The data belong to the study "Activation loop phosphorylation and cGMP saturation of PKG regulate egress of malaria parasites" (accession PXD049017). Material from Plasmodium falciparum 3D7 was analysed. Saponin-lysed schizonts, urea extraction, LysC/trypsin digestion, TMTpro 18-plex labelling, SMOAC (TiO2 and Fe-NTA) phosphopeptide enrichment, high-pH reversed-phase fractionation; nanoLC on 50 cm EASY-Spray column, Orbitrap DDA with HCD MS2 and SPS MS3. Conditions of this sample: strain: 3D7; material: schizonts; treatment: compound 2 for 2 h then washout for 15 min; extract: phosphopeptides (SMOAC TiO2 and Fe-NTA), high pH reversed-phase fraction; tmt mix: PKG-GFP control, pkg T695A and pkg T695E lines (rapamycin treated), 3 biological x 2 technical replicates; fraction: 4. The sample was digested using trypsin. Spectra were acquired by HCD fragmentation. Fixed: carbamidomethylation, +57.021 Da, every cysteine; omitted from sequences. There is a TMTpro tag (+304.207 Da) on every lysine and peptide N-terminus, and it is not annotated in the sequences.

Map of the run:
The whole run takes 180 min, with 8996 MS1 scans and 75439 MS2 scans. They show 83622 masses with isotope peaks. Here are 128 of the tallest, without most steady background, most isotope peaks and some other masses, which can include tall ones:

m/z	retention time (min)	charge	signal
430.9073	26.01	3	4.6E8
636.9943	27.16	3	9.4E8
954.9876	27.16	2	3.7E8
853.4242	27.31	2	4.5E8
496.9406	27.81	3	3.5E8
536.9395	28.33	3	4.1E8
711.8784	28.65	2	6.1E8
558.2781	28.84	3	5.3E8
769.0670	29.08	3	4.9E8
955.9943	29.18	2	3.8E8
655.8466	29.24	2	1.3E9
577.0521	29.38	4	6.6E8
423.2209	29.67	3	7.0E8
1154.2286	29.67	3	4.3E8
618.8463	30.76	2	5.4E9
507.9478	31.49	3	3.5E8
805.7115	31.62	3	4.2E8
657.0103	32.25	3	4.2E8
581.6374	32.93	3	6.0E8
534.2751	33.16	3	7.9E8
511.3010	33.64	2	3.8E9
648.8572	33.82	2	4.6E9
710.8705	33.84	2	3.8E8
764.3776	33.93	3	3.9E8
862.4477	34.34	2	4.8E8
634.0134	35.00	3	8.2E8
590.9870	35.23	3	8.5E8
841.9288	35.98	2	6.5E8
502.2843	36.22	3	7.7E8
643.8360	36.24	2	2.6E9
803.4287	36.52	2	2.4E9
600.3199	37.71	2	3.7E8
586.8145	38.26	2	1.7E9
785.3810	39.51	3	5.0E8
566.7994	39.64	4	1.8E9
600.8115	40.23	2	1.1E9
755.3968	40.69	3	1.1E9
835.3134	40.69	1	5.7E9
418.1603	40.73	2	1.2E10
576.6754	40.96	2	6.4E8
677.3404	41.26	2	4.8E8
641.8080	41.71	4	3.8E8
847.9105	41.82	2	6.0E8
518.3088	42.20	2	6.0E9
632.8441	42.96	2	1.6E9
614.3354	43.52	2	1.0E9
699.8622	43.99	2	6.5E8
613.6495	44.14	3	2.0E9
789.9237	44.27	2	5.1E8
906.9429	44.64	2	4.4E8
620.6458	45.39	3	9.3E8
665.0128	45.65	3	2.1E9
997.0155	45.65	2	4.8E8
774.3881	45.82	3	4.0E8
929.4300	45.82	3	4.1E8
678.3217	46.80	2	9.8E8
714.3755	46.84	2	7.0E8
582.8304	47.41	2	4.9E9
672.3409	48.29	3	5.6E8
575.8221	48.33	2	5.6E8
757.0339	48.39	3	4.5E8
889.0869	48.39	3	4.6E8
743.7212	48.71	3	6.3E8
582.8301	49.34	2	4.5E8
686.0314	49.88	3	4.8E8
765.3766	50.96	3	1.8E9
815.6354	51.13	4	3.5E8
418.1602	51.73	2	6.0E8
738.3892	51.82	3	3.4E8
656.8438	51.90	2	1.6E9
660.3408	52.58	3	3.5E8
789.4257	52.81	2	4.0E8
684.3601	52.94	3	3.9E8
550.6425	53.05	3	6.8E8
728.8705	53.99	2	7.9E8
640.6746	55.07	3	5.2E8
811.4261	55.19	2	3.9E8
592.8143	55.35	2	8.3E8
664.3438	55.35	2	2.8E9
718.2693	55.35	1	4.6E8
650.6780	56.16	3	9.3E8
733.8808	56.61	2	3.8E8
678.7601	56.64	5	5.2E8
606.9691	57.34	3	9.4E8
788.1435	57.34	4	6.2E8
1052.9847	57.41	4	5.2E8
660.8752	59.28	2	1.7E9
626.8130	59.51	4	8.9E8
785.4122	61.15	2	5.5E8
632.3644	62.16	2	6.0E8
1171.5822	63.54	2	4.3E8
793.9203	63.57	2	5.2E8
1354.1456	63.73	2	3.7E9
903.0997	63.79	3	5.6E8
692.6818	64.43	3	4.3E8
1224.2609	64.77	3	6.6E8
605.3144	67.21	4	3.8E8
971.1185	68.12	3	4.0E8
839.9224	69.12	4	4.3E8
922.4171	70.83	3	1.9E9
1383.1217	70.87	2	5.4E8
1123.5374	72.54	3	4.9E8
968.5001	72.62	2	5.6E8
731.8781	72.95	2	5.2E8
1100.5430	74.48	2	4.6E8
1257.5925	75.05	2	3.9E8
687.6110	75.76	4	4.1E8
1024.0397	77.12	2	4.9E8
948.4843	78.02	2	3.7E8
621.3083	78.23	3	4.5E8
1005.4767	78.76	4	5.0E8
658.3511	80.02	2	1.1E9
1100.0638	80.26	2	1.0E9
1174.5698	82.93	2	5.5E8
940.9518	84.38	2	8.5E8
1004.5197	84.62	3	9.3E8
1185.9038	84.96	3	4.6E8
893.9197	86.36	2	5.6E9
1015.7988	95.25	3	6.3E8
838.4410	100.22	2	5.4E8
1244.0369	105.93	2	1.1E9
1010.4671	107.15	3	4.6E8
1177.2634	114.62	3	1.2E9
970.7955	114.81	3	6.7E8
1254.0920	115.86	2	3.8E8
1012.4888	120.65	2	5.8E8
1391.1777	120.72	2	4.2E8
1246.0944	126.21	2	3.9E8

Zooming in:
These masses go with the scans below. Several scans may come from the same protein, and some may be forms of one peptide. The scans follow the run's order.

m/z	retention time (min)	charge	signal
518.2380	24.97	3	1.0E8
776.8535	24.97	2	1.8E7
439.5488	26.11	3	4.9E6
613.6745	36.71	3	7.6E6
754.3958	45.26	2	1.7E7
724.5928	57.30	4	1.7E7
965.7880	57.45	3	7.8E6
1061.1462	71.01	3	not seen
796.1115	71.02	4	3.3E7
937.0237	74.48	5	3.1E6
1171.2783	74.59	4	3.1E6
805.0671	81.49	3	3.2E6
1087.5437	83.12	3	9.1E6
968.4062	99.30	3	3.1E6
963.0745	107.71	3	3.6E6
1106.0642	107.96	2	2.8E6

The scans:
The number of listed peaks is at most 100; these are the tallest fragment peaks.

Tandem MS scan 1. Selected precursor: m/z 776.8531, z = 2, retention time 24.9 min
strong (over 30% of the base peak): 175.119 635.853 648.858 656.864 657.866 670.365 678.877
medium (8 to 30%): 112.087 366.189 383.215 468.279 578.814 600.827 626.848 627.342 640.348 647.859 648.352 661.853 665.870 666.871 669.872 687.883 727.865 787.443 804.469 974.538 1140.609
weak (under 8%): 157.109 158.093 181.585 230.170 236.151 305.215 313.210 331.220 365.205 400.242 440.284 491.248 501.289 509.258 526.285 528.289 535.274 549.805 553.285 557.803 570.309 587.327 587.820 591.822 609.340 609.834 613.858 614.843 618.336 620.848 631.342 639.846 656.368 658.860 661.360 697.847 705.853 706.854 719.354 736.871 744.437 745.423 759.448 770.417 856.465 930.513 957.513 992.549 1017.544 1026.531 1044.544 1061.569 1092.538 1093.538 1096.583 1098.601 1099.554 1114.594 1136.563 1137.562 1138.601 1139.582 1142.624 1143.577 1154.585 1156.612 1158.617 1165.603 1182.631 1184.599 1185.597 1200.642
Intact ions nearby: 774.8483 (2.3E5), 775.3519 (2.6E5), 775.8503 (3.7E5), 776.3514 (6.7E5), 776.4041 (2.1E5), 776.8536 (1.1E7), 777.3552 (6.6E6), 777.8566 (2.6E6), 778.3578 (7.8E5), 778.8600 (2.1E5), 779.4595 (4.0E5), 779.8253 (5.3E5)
Likeliest peptide: YYRS(ph)TS(ph)RR
Reliability: probable
Not ruled out: YYRST(ph)S(ph)RR (outside chance)
The fragments leave the site open.
Protein: Serine/arginine-rich splicing factor 12 (PF3D7_0503300, Q8I468)
Fragment assignments (first sequence):
* 175.119 = y1
* 727.865 = prec-98^2
* 787.443 = b3
* 468.279 = b1
* 112.087 = imm R-17
* 157.109 = y1-18
* 856.465 = b4-98
* 631.342 = b2
* 957.513 = b5-98
* 770.417 = b3-17
* 440.284 = a1
* 305.215 = whole tag
* 331.220 = y2
* 158.093 = y1-17
* 313.210 = y2-18
* 759.448 = a3
* 501.289 = y4-98
* 400.242 = y3-98

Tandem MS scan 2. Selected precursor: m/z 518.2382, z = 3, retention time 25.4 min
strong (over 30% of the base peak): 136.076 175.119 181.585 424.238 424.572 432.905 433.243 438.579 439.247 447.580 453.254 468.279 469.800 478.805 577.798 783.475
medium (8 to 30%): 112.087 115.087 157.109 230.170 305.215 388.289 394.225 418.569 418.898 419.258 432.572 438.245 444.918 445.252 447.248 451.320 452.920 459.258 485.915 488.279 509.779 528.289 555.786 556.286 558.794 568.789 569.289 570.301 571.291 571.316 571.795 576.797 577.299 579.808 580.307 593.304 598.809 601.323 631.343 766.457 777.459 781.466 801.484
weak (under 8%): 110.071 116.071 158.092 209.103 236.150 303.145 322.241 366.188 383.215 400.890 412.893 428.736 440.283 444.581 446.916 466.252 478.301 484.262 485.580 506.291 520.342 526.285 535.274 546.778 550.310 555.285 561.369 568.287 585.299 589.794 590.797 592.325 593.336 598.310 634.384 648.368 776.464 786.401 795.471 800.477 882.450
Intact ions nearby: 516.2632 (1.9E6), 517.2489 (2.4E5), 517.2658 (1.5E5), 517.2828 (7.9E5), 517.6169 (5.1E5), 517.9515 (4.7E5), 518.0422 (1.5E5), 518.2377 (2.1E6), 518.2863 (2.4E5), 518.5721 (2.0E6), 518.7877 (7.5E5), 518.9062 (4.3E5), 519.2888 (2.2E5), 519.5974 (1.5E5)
Same neutral mass as scan 1, in a different charge state and at about the same time. The peaks in common include that scan's b1, b2 and y1.
Likeliest peptide: YYRS(ph)TS(ph)RR
Reliability: uncertain
Not ruled out: YYRS(ph)T(ph)SRR (outside chance); YYRST(ph)S(ph)RR (outside chance)
The fragments leave the site open.
Protein: Serine/arginine-rich splicing factor 12 (PF3D7_0503300, Q8I468)
Fragment assignments (first sequence):
* 175.119 = y1
* 136.076 = imm Y
* 468.279 = b1
* 112.087 = imm R-17
* 305.215 = whole tag
* 394.225 = b3^2
* 157.109 = y1-18
* 631.343 = b2
* 485.915 = prec-98^3 isotope
* 428.736 = b4-98^2
* 158.092 = y1-17
* 485.580 = prec-98^3
* 440.283 = a1

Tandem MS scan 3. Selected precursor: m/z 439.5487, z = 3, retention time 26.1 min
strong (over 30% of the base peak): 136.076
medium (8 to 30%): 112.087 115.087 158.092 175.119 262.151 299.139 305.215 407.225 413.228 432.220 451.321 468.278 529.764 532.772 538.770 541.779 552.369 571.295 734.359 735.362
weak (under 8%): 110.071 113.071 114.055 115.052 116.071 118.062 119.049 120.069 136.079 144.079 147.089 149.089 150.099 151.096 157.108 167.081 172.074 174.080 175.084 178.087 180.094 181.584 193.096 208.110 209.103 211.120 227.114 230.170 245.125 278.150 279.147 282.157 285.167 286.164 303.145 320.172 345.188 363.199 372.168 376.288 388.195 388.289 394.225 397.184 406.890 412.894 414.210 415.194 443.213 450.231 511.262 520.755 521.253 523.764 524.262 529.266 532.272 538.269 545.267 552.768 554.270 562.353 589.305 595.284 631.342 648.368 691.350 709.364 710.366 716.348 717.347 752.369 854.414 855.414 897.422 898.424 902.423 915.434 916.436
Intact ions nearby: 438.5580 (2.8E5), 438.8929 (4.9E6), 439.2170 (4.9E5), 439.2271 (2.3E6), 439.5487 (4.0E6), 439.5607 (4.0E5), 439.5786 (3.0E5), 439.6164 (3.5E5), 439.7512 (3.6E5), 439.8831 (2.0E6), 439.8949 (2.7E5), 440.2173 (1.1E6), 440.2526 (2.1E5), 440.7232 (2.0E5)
Compared with scan 1, the neutral mass is about 236.07 Da lighter. Shared peaks include scan 1's b1, b2 and y1.
Likeliest peptide: YYRS(ph)TSR
Reliability: favoured
Not ruled out: YYRST(ph)SR (outside chance); YY(ph)RSTSR (outside chance)
The fragments leave the site open.
Protein: Serine/arginine-rich splicing factor 12 (PF3D7_0503300, Q8I468)
Fragment assignments (first sequence):
* 136.076 = imm Y
* 175.119 = y1
* 432.220 = y4-98
* 468.278 = b1
* 305.215 = whole tag
* 112.087 = imm R-17
* 158.092 = y1-17
* 262.151 = y2
* 363.199 = y3
* 245.125 = y2-17
* 394.225 = b3^2
* 631.342 = b2
* 406.890 = prec-98^3
* 345.188 = y3-18
* 157.108 = y1-18

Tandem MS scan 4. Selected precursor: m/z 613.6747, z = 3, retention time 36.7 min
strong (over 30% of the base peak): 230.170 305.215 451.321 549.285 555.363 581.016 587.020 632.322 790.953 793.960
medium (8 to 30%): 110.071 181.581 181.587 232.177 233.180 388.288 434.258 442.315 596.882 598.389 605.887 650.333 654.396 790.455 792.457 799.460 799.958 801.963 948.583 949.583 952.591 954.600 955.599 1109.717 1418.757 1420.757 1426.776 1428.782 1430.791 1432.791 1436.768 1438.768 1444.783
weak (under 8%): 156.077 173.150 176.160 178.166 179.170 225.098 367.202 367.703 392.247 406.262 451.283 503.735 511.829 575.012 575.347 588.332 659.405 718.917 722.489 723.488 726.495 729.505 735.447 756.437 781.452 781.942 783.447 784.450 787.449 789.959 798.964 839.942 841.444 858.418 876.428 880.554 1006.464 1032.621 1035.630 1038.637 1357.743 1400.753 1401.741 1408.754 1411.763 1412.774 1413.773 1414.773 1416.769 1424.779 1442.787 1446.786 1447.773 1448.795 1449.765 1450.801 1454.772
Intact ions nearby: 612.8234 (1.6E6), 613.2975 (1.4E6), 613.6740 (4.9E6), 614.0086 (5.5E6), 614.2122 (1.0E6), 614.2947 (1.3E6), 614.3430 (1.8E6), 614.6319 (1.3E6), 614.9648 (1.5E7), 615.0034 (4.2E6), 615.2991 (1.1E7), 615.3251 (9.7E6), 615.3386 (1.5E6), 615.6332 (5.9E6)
Likeliest peptide: EDT(ph)PEKK
Reliability: secure
Not ruled out: none
Protein: Translation machinery-associated protein 46, putative (PF3D7_1244800, Q8I4Y3)
Fragment assignments:
* 632.322 = b3-98
* 555.363 = y4^2
* 549.285 = b2
* 451.321 = y1
* 305.215 = whole tag
* 581.016 = prec-98^3
* 434.258 = b1
* 596.882 = y5-98^2
* 654.396 = y6-98^2
* 442.315 = y2^2
* 1109.717 = y4
* 406.262 = a1
* 659.405 = int PEK
* 858.418 = b5-98

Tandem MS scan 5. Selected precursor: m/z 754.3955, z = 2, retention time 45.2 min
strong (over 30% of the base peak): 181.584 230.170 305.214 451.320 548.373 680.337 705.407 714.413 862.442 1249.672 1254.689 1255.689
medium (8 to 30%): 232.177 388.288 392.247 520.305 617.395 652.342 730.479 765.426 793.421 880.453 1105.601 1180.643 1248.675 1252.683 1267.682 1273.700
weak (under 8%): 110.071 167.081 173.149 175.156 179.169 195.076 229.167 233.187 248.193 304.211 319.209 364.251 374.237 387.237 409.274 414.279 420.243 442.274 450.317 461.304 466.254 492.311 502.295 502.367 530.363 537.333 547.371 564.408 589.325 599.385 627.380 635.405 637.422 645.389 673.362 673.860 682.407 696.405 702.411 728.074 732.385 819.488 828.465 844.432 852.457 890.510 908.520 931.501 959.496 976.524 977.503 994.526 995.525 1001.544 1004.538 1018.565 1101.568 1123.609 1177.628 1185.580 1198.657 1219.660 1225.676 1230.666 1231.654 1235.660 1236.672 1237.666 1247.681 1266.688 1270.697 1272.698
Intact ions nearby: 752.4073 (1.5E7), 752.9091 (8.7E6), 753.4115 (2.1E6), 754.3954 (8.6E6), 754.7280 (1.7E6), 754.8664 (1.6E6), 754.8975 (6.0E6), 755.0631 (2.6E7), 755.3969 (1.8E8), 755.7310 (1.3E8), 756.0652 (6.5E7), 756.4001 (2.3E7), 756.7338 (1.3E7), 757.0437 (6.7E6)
Likeliest peptide: SQCLS(ph)PK
Reliability: secure
Not ruled out: none
Protein: RNA-binding protein, putative (PF3D7_0728900, C0H4P9)
Fragment assignments:
* 548.373 = y2
* 705.407 = prec-98^2
* 862.442 = b5-98
* 305.214 = whole tag
* 680.337 = b3
* 451.320 = y1
* 392.247 = b1
* 793.421 = b4
* 617.395 = y3-98
* 520.305 = b2
* 652.342 = a3
* 765.426 = a4
* 730.479 = y4-98
* 959.496 = b6-98
* 890.510 = y5-98
* 364.251 = a1
* 1018.565 = y6-98
* 502.295 = b2-18
* 492.311 = a2
* 530.363 = y2-18

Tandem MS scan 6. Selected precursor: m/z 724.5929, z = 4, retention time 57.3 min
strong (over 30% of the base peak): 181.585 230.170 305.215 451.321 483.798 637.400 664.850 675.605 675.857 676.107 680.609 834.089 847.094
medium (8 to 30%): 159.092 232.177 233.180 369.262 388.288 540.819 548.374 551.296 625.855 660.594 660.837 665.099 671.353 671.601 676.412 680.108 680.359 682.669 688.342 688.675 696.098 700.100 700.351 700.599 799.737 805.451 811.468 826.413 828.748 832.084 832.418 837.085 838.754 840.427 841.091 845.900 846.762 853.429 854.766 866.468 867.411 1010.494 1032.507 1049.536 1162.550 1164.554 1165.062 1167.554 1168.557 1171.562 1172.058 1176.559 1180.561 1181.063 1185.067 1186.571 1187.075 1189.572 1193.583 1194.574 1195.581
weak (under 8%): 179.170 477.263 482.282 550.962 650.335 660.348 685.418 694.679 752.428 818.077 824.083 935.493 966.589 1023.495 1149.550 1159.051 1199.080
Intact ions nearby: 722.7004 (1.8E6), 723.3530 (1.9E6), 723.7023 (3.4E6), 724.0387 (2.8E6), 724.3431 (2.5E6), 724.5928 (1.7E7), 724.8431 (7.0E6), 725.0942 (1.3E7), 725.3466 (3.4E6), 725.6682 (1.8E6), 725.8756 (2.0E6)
Likeliest peptide: KNDNTS(ph)ERDNS(ph)NDWK
Reliability: favoured
Not ruled out: KNDNT(ph)SERDNS(ph)NDWK (outside chance)
The fragments leave the site open.
Protein: Serine/arginine-rich splicing factor 12 (PF3D7_0503300, Q8I468)
Fragment assignments (first sequence):
* 637.400 = y2
* 451.321 = y1
* 305.215 = whole tag
* 483.798 = b3^2
* 700.351 = prec-98^4 isotope
* 700.599 = prec-98^4 2nd isotope
* 159.092 = imm W
* 625.855 = b6-98^2
* 540.819 = b4^2
* 369.262 = b1^2
* 1049.536 = y6-98
* 700.100 = prec-98^4
* 866.468 = y4
* 660.837 = y8-98^2
* 1164.554 = y7-98
* 966.589 = b3
* 935.493 = y5-98
* 752.428 = y3

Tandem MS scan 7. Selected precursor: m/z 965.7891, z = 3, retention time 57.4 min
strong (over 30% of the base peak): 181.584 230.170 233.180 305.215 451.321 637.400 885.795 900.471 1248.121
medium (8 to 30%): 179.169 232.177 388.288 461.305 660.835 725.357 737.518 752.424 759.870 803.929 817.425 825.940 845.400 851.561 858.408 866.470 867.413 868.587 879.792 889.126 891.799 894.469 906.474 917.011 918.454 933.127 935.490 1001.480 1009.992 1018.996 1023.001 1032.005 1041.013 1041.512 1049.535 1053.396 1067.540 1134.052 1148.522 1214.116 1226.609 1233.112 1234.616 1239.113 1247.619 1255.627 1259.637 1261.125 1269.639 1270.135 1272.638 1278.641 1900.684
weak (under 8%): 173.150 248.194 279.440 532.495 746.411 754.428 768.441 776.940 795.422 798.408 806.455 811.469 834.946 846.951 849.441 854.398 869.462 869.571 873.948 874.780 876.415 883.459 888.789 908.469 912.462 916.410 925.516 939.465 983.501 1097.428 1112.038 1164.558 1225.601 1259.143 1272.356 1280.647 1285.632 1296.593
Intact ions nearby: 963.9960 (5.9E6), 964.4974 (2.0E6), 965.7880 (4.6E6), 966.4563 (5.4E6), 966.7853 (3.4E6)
Likeliest peptide: KNDNTS(ph)ERDNS(ph)NDWK
Reliability: favoured
Not ruled out: KNDNT(ph)SERDNS(ph)NDWK (outside chance)
The fragments leave the site open.
Protein: Serine/arginine-rich splicing factor 12 (PF3D7_0503300, Q8I468)
Fragment assignments (first sequence):
* 637.400 = y2
* 451.321 = y1
* 305.215 = whole tag
* 737.518 = b1
* 1049.535 = y6-98
* 825.940 = b9-98^2
* 725.357 = y9-98^2
* 866.470 = y4
* 851.561 = b2
* 933.127 = prec-98^3
* 935.490 = y5-98
* 660.835 = y8-98^2
* 752.424 = y3
* 849.441 = y4-17
* 1164.558 = y7-98

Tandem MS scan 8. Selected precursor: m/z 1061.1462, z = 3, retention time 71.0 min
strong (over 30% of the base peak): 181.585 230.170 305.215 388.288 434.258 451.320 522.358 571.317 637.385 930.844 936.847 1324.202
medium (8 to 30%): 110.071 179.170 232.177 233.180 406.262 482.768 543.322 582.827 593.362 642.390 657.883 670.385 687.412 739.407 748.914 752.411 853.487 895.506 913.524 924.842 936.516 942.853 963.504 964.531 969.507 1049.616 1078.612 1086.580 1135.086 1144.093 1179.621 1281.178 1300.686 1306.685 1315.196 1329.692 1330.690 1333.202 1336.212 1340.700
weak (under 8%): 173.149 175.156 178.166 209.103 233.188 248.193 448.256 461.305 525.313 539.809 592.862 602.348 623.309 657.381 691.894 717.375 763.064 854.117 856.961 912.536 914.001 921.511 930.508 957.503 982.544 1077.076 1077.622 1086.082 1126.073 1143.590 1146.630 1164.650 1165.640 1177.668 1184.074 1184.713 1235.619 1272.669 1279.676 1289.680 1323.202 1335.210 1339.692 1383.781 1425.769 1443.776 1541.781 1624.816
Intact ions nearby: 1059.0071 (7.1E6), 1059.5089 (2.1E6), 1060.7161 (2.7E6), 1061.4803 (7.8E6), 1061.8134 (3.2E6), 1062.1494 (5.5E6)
Likeliest peptide: EHVS(ph)RS(ph)IS(ph)FNS(ph)EKDDAK
Reliability: uncertain
Not ruled out: none
Protein: Serine/arginine-rich splicing factor 12 (PF3D7_0503300, Q8I468), if the peptide is right
Fragment assignments:
* 522.358 = y2
* 305.215 = whole tag
* 434.258 = b1
* 571.317 = b2
* 451.320 = y1
* 637.385 = y3
* 670.385 = b3
* 739.407 = b4-98
* 543.322 = a2
* 752.411 = y4
* 406.262 = a1
* 895.506 = b5-98
* 642.390 = a3
* 110.071 = imm H
* 748.914 = y8-98^2
* 691.894 = y7-98^2
* 1184.713 = y5
* 448.256 = b5-98^2
* 657.381 = y6^2
* 592.862 = y5^2

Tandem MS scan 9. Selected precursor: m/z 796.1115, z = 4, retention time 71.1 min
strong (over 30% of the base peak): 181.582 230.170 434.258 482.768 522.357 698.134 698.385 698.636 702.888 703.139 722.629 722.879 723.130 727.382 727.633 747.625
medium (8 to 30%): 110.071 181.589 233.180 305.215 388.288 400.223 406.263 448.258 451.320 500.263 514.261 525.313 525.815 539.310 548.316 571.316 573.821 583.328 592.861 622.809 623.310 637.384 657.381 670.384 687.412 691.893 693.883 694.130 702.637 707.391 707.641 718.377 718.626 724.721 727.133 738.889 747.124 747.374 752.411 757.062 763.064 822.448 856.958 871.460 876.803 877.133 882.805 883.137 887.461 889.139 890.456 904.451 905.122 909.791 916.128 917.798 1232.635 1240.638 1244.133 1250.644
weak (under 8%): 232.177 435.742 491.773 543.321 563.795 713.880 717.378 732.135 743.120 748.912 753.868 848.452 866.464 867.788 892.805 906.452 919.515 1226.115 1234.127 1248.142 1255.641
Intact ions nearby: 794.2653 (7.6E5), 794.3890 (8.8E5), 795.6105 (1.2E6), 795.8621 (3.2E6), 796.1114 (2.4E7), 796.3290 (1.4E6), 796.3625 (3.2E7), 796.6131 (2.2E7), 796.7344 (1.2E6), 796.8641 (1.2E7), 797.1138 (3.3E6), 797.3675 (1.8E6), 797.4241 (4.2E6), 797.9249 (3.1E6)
Likeliest peptide: EHVS(ph)RS(ph)IS(ph)FNS(ph)EKDDAK
Reliability: favoured
Not ruled out: none
Protein: Serine/arginine-rich splicing factor 12 (PF3D7_0503300, Q8I468), if the peptide is right
Fragment assignments:
* 522.357 = y2
* 434.258 = b1
* 571.316 = b2
* 637.384 = y3
* 451.320 = y1
* 305.215 = whole tag
* 752.411 = y4
* 110.071 = imm H
* 448.258 = b5-98^2
* 657.381 = y6^2
* 822.448 = y9-98^2
* 691.893 = y7-98^2
* 670.384 = b3
* 406.263 = a1
* 592.861 = y5^2
* 543.321 = a2
* 748.912 = y8-98^2

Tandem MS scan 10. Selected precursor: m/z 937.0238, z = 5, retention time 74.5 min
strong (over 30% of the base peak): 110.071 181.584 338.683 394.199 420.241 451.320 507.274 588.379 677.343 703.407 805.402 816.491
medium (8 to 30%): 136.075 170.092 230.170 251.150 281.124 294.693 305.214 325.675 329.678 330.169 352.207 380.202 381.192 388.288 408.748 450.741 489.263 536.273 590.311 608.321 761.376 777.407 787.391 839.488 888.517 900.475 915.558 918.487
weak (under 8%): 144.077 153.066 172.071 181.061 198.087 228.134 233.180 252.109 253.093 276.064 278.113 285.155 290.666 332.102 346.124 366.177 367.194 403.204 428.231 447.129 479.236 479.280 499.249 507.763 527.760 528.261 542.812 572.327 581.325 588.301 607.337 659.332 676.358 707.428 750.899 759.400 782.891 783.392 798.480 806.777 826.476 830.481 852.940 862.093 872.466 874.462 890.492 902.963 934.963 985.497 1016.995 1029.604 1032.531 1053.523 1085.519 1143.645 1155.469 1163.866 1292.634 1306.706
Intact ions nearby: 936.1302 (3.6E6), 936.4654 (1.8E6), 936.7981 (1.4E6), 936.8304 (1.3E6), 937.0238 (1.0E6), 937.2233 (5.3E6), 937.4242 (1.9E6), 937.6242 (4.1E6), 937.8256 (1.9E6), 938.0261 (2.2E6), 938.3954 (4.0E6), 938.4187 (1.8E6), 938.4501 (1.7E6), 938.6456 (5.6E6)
Likeliest peptide: DSTS(ph)QLNGCDNTEDIHLNNHYTADQM(ox)YNNVIDHK
Reliability: probable
Not ruled out: none
Protein: AP complex subunit beta (PF3D7_0730200, Q8IBF8)
Fragment assignments:
* 588.379 = y2
* 451.320 = y1
* 805.402 = b5-98
* 703.407 = y3
* 420.241 = b1
* 816.491 = y4
* 507.274 = b2
* 110.071 = imm H
* 677.343 = b4-98
* 305.214 = whole tag
* 294.693 = y2^2
* 136.075 = imm Y
* 590.311 = b3-18
* 608.321 = b3
* 918.487 = b6-98
* 251.150 = int IH
* 408.748 = y4^2
* 352.207 = y3^2
* 915.558 = y5
* 489.263 = b2-18
* 1143.645 = y7
* 253.093 = int DH
* 332.102 = int NGC
* 479.236 = int HLNN
* 285.155 = int LNG
* 172.071 = int NG
* 572.327 = y7^2
* 228.134 = int LN
* 479.280 = a2
* 1029.604 = y6
* 902.963 = y13-64^2
* 447.129 = int NGCD
* 783.392 = y10-17^2 isotope
* 934.963 = y13^2
* 366.177 = int DIH
* 252.109 = int NH
* 798.480 = y4-18
* 1032.531 = b7-98
* 276.064 = int CD
* 144.077 = int NG-28
* 1306.706 = y8
* 278.113 = int YN
* 346.124 = int TED
* 782.891 = y10-17^2

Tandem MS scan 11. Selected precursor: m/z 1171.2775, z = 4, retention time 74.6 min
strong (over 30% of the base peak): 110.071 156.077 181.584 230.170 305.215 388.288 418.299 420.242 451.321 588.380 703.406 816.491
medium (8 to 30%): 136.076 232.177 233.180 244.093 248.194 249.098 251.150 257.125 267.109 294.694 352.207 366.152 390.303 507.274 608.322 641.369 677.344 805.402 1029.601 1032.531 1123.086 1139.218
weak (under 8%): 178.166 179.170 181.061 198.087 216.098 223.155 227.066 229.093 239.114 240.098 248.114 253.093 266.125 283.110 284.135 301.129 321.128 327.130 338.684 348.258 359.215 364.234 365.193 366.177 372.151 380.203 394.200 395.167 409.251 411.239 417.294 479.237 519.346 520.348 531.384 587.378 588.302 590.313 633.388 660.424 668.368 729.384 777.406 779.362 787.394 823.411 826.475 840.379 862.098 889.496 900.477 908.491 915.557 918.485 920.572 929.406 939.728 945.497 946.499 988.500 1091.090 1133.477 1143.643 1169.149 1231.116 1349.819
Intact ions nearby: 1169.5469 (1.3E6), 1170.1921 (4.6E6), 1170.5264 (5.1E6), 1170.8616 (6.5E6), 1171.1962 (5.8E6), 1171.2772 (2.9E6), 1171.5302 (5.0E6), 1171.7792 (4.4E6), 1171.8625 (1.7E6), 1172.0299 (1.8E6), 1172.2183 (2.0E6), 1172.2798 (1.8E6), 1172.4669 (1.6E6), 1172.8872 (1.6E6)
Likeliest peptide: DSTS(ph)QLNGCDNTEDIHLNNHYTADQM(ox)YNNVIDHK picked at isotope +1
Reliability: probable
Not ruled out: none
Protein: AP complex subunit beta (PF3D7_0730200, Q8IBF8)
Fragment assignments:
* 451.321 = y1
* 110.071 = imm H
* 588.380 = y2
* 305.215 = whole tag
* 703.406 = y3
* 816.491 = y4
* 420.242 = b1
* 805.402 = b5-98
* 677.344 = b4-98
* 136.076 = imm Y
* 294.694 = y2^2
* 507.274 = b2
* 352.207 = y3^2
* 608.322 = b3
* 1032.531 = b7-98
* 366.152 = int NNH
* 1029.601 = y6
* 479.237 = int HLNN
* 590.313 = b3-18
* 366.177 = int DIH
* 918.485 = b6-98
* 915.557 = y5
* 365.193 = int HLN
* 1143.643 = y7
* 364.234 = int IHL

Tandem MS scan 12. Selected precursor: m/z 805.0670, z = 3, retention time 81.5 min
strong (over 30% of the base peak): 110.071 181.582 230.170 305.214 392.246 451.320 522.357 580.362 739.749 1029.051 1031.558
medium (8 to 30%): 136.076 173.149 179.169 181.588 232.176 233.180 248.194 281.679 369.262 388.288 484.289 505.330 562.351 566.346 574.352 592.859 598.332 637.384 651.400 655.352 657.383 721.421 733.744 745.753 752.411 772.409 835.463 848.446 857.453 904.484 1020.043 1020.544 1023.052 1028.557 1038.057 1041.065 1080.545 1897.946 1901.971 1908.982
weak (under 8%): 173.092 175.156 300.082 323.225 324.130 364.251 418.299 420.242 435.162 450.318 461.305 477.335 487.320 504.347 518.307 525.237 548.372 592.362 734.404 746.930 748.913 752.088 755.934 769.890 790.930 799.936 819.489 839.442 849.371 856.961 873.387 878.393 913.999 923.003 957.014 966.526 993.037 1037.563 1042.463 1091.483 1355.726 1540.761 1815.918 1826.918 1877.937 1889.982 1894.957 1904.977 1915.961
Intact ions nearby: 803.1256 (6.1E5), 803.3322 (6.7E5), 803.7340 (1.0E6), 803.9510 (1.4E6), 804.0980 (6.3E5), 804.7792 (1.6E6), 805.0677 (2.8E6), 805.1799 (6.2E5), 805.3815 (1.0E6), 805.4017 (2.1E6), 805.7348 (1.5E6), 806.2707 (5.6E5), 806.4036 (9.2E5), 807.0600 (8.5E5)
Likeliest peptide: SIS(ph)FNS(ph)EKDDAK
Reliability: secure
Not ruled out: none
Protein: Serine/arginine-rich splicing factor 12 (PF3D7_0503300, Q8I468)
Fragment assignments:
* 451.320 = y1
* 305.214 = whole tag
* 522.357 = y2
* 392.246 = b1
* 637.384 = y3
* 574.352 = b3-98
* 505.330 = b2
* 772.409 = prec-98^3
* 752.411 = y4
* 657.383 = y6^2
* 721.421 = b4-98
* 835.463 = b5-98
* 592.859 = y5^2
* 364.251 = a1
* 748.913 = y8-98^2
* 477.335 = a2
* 487.320 = b2-18
* 734.404 = y4-18
* 504.347 = y2-18

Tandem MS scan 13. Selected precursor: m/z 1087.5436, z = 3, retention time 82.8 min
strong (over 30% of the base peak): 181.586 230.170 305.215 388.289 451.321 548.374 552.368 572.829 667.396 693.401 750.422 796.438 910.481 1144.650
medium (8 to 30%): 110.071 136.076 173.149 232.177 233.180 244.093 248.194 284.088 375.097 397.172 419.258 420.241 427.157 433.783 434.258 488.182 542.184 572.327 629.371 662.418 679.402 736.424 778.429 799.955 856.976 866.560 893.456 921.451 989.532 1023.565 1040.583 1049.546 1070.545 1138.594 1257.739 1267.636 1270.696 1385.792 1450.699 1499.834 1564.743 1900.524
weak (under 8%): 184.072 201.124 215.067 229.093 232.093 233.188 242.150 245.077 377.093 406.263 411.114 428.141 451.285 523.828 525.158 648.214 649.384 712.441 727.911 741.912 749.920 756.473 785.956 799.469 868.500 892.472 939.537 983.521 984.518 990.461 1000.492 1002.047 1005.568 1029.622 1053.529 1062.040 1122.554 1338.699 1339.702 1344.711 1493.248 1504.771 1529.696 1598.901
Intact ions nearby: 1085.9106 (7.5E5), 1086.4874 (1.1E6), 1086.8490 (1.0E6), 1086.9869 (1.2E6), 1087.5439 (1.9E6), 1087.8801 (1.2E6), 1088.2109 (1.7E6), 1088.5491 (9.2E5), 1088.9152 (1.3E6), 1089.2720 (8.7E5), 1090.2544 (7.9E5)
Likeliest peptide: EKYDLQNVNS(ph)NEDLNEDTK
Reliability: secure
Not ruled out: none
Protein: RNA-binding protein, putative (PF3D7_0728900, C0H4P9)
Fragment assignments:
* 451.321 = y1
* 552.368 = y2
* 572.829 = b4^2
* 750.422 = b7^2
* 305.215 = whole tag
* 693.401 = b6^2
* 667.396 = y3
* 910.481 = y5
* 796.438 = y4
* 1144.650 = b4
* 434.258 = b1
* 1023.565 = y6
* 629.371 = b5^2
* 799.955 = b8^2
* 1138.594 = y7
* 1564.743 = y11-98
* 1385.792 = b6
* 1499.834 = b7
* 1070.545 = b13-98^2
* 866.560 = b2
* 778.429 = y4-18
* 244.093 = int NE
* 1267.636 = y8
* 136.076 = imm Y
* 1450.699 = y10-98
* 1257.739 = b5
* 433.783 = b2^2
* 856.976 = b9^2
* 893.456 = y5-17
* 892.472 = y5-18
* 406.263 = a1
* 1029.622 = b3
* 741.912 = b7-17^2
* 1598.901 = b8
* 245.077 = int ED
* 242.150 = int LQ
* 649.384 = y3-18

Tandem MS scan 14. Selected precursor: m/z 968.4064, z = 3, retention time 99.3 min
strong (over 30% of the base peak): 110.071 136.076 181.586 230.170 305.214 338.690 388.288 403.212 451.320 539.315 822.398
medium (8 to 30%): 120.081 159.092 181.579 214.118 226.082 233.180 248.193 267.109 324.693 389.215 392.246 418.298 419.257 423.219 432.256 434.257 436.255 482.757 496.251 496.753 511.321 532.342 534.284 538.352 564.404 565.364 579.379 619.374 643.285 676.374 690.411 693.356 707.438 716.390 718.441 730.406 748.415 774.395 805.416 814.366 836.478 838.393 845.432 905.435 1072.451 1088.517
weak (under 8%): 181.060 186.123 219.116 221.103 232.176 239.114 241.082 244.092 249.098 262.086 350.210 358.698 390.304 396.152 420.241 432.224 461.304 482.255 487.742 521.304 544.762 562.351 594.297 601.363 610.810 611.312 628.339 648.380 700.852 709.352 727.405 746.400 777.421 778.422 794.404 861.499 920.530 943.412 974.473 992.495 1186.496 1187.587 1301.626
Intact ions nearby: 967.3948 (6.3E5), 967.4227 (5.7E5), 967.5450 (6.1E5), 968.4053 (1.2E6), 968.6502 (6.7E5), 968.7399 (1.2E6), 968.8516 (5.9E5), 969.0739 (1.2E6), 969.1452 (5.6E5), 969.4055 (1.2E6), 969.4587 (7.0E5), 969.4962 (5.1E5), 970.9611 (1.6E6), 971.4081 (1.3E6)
Likeliest peptide: SFHEWIDNQS(ph)EDEEHEIM(ox)VE
Reliability: probable
Not ruled out: none
Protein: RNA-binding protein, putative (PF3D7_0728900, C0H4P9)
Fragment assignments:
* 110.071 = imm H
* 403.212 = b4^2
* 539.315 = b2
* 305.214 = whole tag
* 338.690 = b3^2
* 392.246 = b1
* 805.416 = b4
* 159.092 = imm W
* 676.374 = b3
* 838.393 = y7-64
* 120.081 = imm F
* 496.251 = b5^2
* 511.321 = a2
* 521.304 = b2-18
* 709.352 = y6-64
* 648.380 = a3
* 777.421 = a4
* 396.152 = int EEH

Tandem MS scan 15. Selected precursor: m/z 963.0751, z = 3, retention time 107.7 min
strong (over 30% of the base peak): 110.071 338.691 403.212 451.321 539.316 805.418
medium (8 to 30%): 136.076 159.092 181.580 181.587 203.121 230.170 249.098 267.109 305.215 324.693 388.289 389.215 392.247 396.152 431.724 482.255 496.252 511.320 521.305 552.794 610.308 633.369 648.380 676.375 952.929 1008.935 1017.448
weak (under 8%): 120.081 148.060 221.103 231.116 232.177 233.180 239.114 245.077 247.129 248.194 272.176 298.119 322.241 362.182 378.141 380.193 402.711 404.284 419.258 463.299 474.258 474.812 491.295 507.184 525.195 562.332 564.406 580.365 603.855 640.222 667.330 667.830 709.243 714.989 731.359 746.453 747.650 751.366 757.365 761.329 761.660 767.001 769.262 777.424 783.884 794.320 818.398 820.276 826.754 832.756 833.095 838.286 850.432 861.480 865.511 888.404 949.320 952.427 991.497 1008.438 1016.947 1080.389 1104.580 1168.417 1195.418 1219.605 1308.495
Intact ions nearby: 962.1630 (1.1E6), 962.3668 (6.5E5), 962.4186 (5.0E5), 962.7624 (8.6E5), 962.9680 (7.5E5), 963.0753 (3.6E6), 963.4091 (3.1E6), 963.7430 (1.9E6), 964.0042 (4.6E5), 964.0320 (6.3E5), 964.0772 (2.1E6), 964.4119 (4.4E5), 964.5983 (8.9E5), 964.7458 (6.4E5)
Relative to scan 14, the neutral mass is about 15.99 Da lighter. Shared peaks include scan 14's b1, b2, b3, b3^2, b4, b4^2 and b5^2.
Likeliest peptide: SFHEWIDNQS(ph)EDEEHEIMVE
Reliability: secure
Not ruled out: none
Protein: RNA-binding protein, putative (PF3D7_0728900, C0H4P9)
Fragment assignments:
* 110.071 = imm H
* 403.212 = b4^2
* 539.316 = b2
* 338.691 = b3^2
* 805.418 = b4
* 496.252 = b5^2
* 676.375 = b3
* 159.092 = imm W
* 392.247 = b1
* 267.109 = int HE
* 305.215 = whole tag
* 511.320 = a2
* 610.308 = b7^2
* 648.380 = a3
* 1017.448 = b14-98^2 isotope
* 396.152 = int EEH
* 249.098 = int HE-18
* 521.305 = b2-18
* 552.794 = b6^2
* 203.121 = int MV-28
* 991.497 = b5
* 120.081 = imm F
* 247.129 = y2
* 378.141 = int EEH-18
* 731.359 = b9^2
* 1016.947 = b14-98^2
* 380.193 = int HEI
* 148.060 = y1
* 231.116 = int MV
* 777.424 = a4
* 1219.605 = b7
* 1104.580 = b6
* 239.114 = int HE-28
* 362.182 = int HEI-18
* 667.830 = b8^2 isotope
* 667.330 = b8^2
* 952.427 = b13-98^2
* 525.195 = int EEHE
* 245.077 = int ED

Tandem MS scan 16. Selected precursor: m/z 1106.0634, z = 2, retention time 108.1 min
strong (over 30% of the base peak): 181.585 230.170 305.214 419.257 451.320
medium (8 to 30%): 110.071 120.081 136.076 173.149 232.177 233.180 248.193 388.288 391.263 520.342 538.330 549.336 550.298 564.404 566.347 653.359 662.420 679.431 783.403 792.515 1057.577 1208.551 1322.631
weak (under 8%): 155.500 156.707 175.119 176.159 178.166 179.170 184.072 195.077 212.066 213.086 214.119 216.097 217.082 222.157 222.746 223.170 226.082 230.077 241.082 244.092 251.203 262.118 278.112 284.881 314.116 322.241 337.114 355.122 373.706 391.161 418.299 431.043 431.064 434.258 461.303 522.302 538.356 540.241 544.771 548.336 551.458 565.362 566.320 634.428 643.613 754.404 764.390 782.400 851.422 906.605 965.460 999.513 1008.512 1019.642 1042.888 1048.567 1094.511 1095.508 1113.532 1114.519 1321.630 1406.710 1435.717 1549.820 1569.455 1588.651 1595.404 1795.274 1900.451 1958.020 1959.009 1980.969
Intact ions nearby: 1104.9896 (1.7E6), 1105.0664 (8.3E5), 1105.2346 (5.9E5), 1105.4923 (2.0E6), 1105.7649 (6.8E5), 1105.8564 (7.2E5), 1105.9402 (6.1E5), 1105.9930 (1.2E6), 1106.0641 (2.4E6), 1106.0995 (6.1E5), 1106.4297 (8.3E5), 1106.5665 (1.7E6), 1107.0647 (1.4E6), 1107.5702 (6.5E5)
Likeliest peptide: NFSES(ph)NENLLLDK
Reliability: secure
Not ruled out: none
Protein: AP complex subunit beta (PF3D7_0730200, Q8IBF8)
Fragment assignments:
* 451.320 = y1
* 305.214 = whole tag
* 419.257 = b1
* 679.431 = y3
* 566.347 = y2
* 1208.551 = b8-98
* 1322.631 = b9-98 isotope
* 792.515 = y4
* 120.081 = imm F
* 391.263 = a1
* 653.359 = b3
* 538.330 = a2
* 1321.630 = b9-98
* 548.336 = y2-18
* 851.422 = b5-98
* 754.404 = a4
* 782.400 = b4
* 1095.508 = b7-98 isotope
* 764.390 = b4-18
* 1094.511 = b7-98
* 1019.642 = y6
* 965.460 = b6-98

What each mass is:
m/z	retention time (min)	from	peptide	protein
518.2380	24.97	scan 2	YYRS(ph)TS(ph)RR (site uncertain)	Serine/arginine-rich splicing factor 12 (Q8I468)
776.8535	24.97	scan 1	YYRS(ph)TS(ph)RR (site uncertain)	Serine/arginine-rich splicing factor 12 (Q8I468)
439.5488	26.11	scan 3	YYRS(ph)TSR (site uncertain)	Serine/arginine-rich splicing factor 12 (Q8I468)
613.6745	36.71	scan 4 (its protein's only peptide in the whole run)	EDT(ph)PEKK	Translation machinery-associated protein 46, putative (Q8I4Y3) (rests on one peptide)
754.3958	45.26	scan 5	SQCLS(ph)PK	RNA-binding protein, putative (C0H4P9)
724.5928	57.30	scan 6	KNDNTS(ph)ERDNS(ph)NDWK (site uncertain)	Serine/arginine-rich splicing factor 12 (Q8I468)
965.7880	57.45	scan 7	KNDNTS(ph)ERDNS(ph)NDWK (site uncertain)	Serine/arginine-rich splicing factor 12 (Q8I468)
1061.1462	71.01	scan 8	EHVS(ph)RS(ph)IS(ph)FNS(ph)EKDDAK (only a guess)	Serine/arginine-rich splicing factor 12 (Q8I468), if the peptide is right
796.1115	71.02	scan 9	EHVS(ph)RS(ph)IS(ph)FNS(ph)EKDDAK (uncertain)	Serine/arginine-rich splicing factor 12 (Q8I468), if the peptide is right
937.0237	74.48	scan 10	DSTS(ph)QLNGCDNTEDIHLNNHYTADQM(ox)YNNVIDHK	AP complex subunit beta (Q8IBF8)
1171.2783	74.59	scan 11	DSTS(ph)QLNGCDNTEDIHLNNHYTADQM(ox)YNNVIDHK picked at isotope +1	AP complex subunit beta (Q8IBF8)
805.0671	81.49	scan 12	SIS(ph)FNS(ph)EKDDAK	Serine/arginine-rich splicing factor 12 (Q8I468)
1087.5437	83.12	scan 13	EKYDLQNVNS(ph)NEDLNEDTK	RNA-binding protein, putative (C0H4P9)
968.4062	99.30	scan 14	SFHEWIDNQS(ph)EDEEHEIM(ox)VE	RNA-binding protein, putative (C0H4P9)
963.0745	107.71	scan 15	SFHEWIDNQS(ph)EDEEHEIMVE	RNA-binding protein, putative (C0H4P9)
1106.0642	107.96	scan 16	NFSES(ph)NENLLLDK	AP complex subunit beta (Q8IBF8)

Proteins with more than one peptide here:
- Scans 1, 2, 3, 6, 7 and 12: 4 peptides of Serine/arginine-rich splicing factor 12 (PF3D7_0503300, Q8I468). These scans cover residues 205-212, 253-264 and 266-280 of its 308 residues. Scans 8 and 9 may belong here too.
- Scans 5, 13, 14 and 15: 3 peptides of RNA-binding protein, putative (PF3D7_0728900, C0H4P9). These scans cover residues 431-437, 440-458 and 473-492 of its 492 residues.
- Scans 10, 11 and 16: 2 peptides of AP complex subunit beta (PF3D7_0730200, Q8IBF8). These scans cover residues 546-558 and 600-633 of its 858 residues.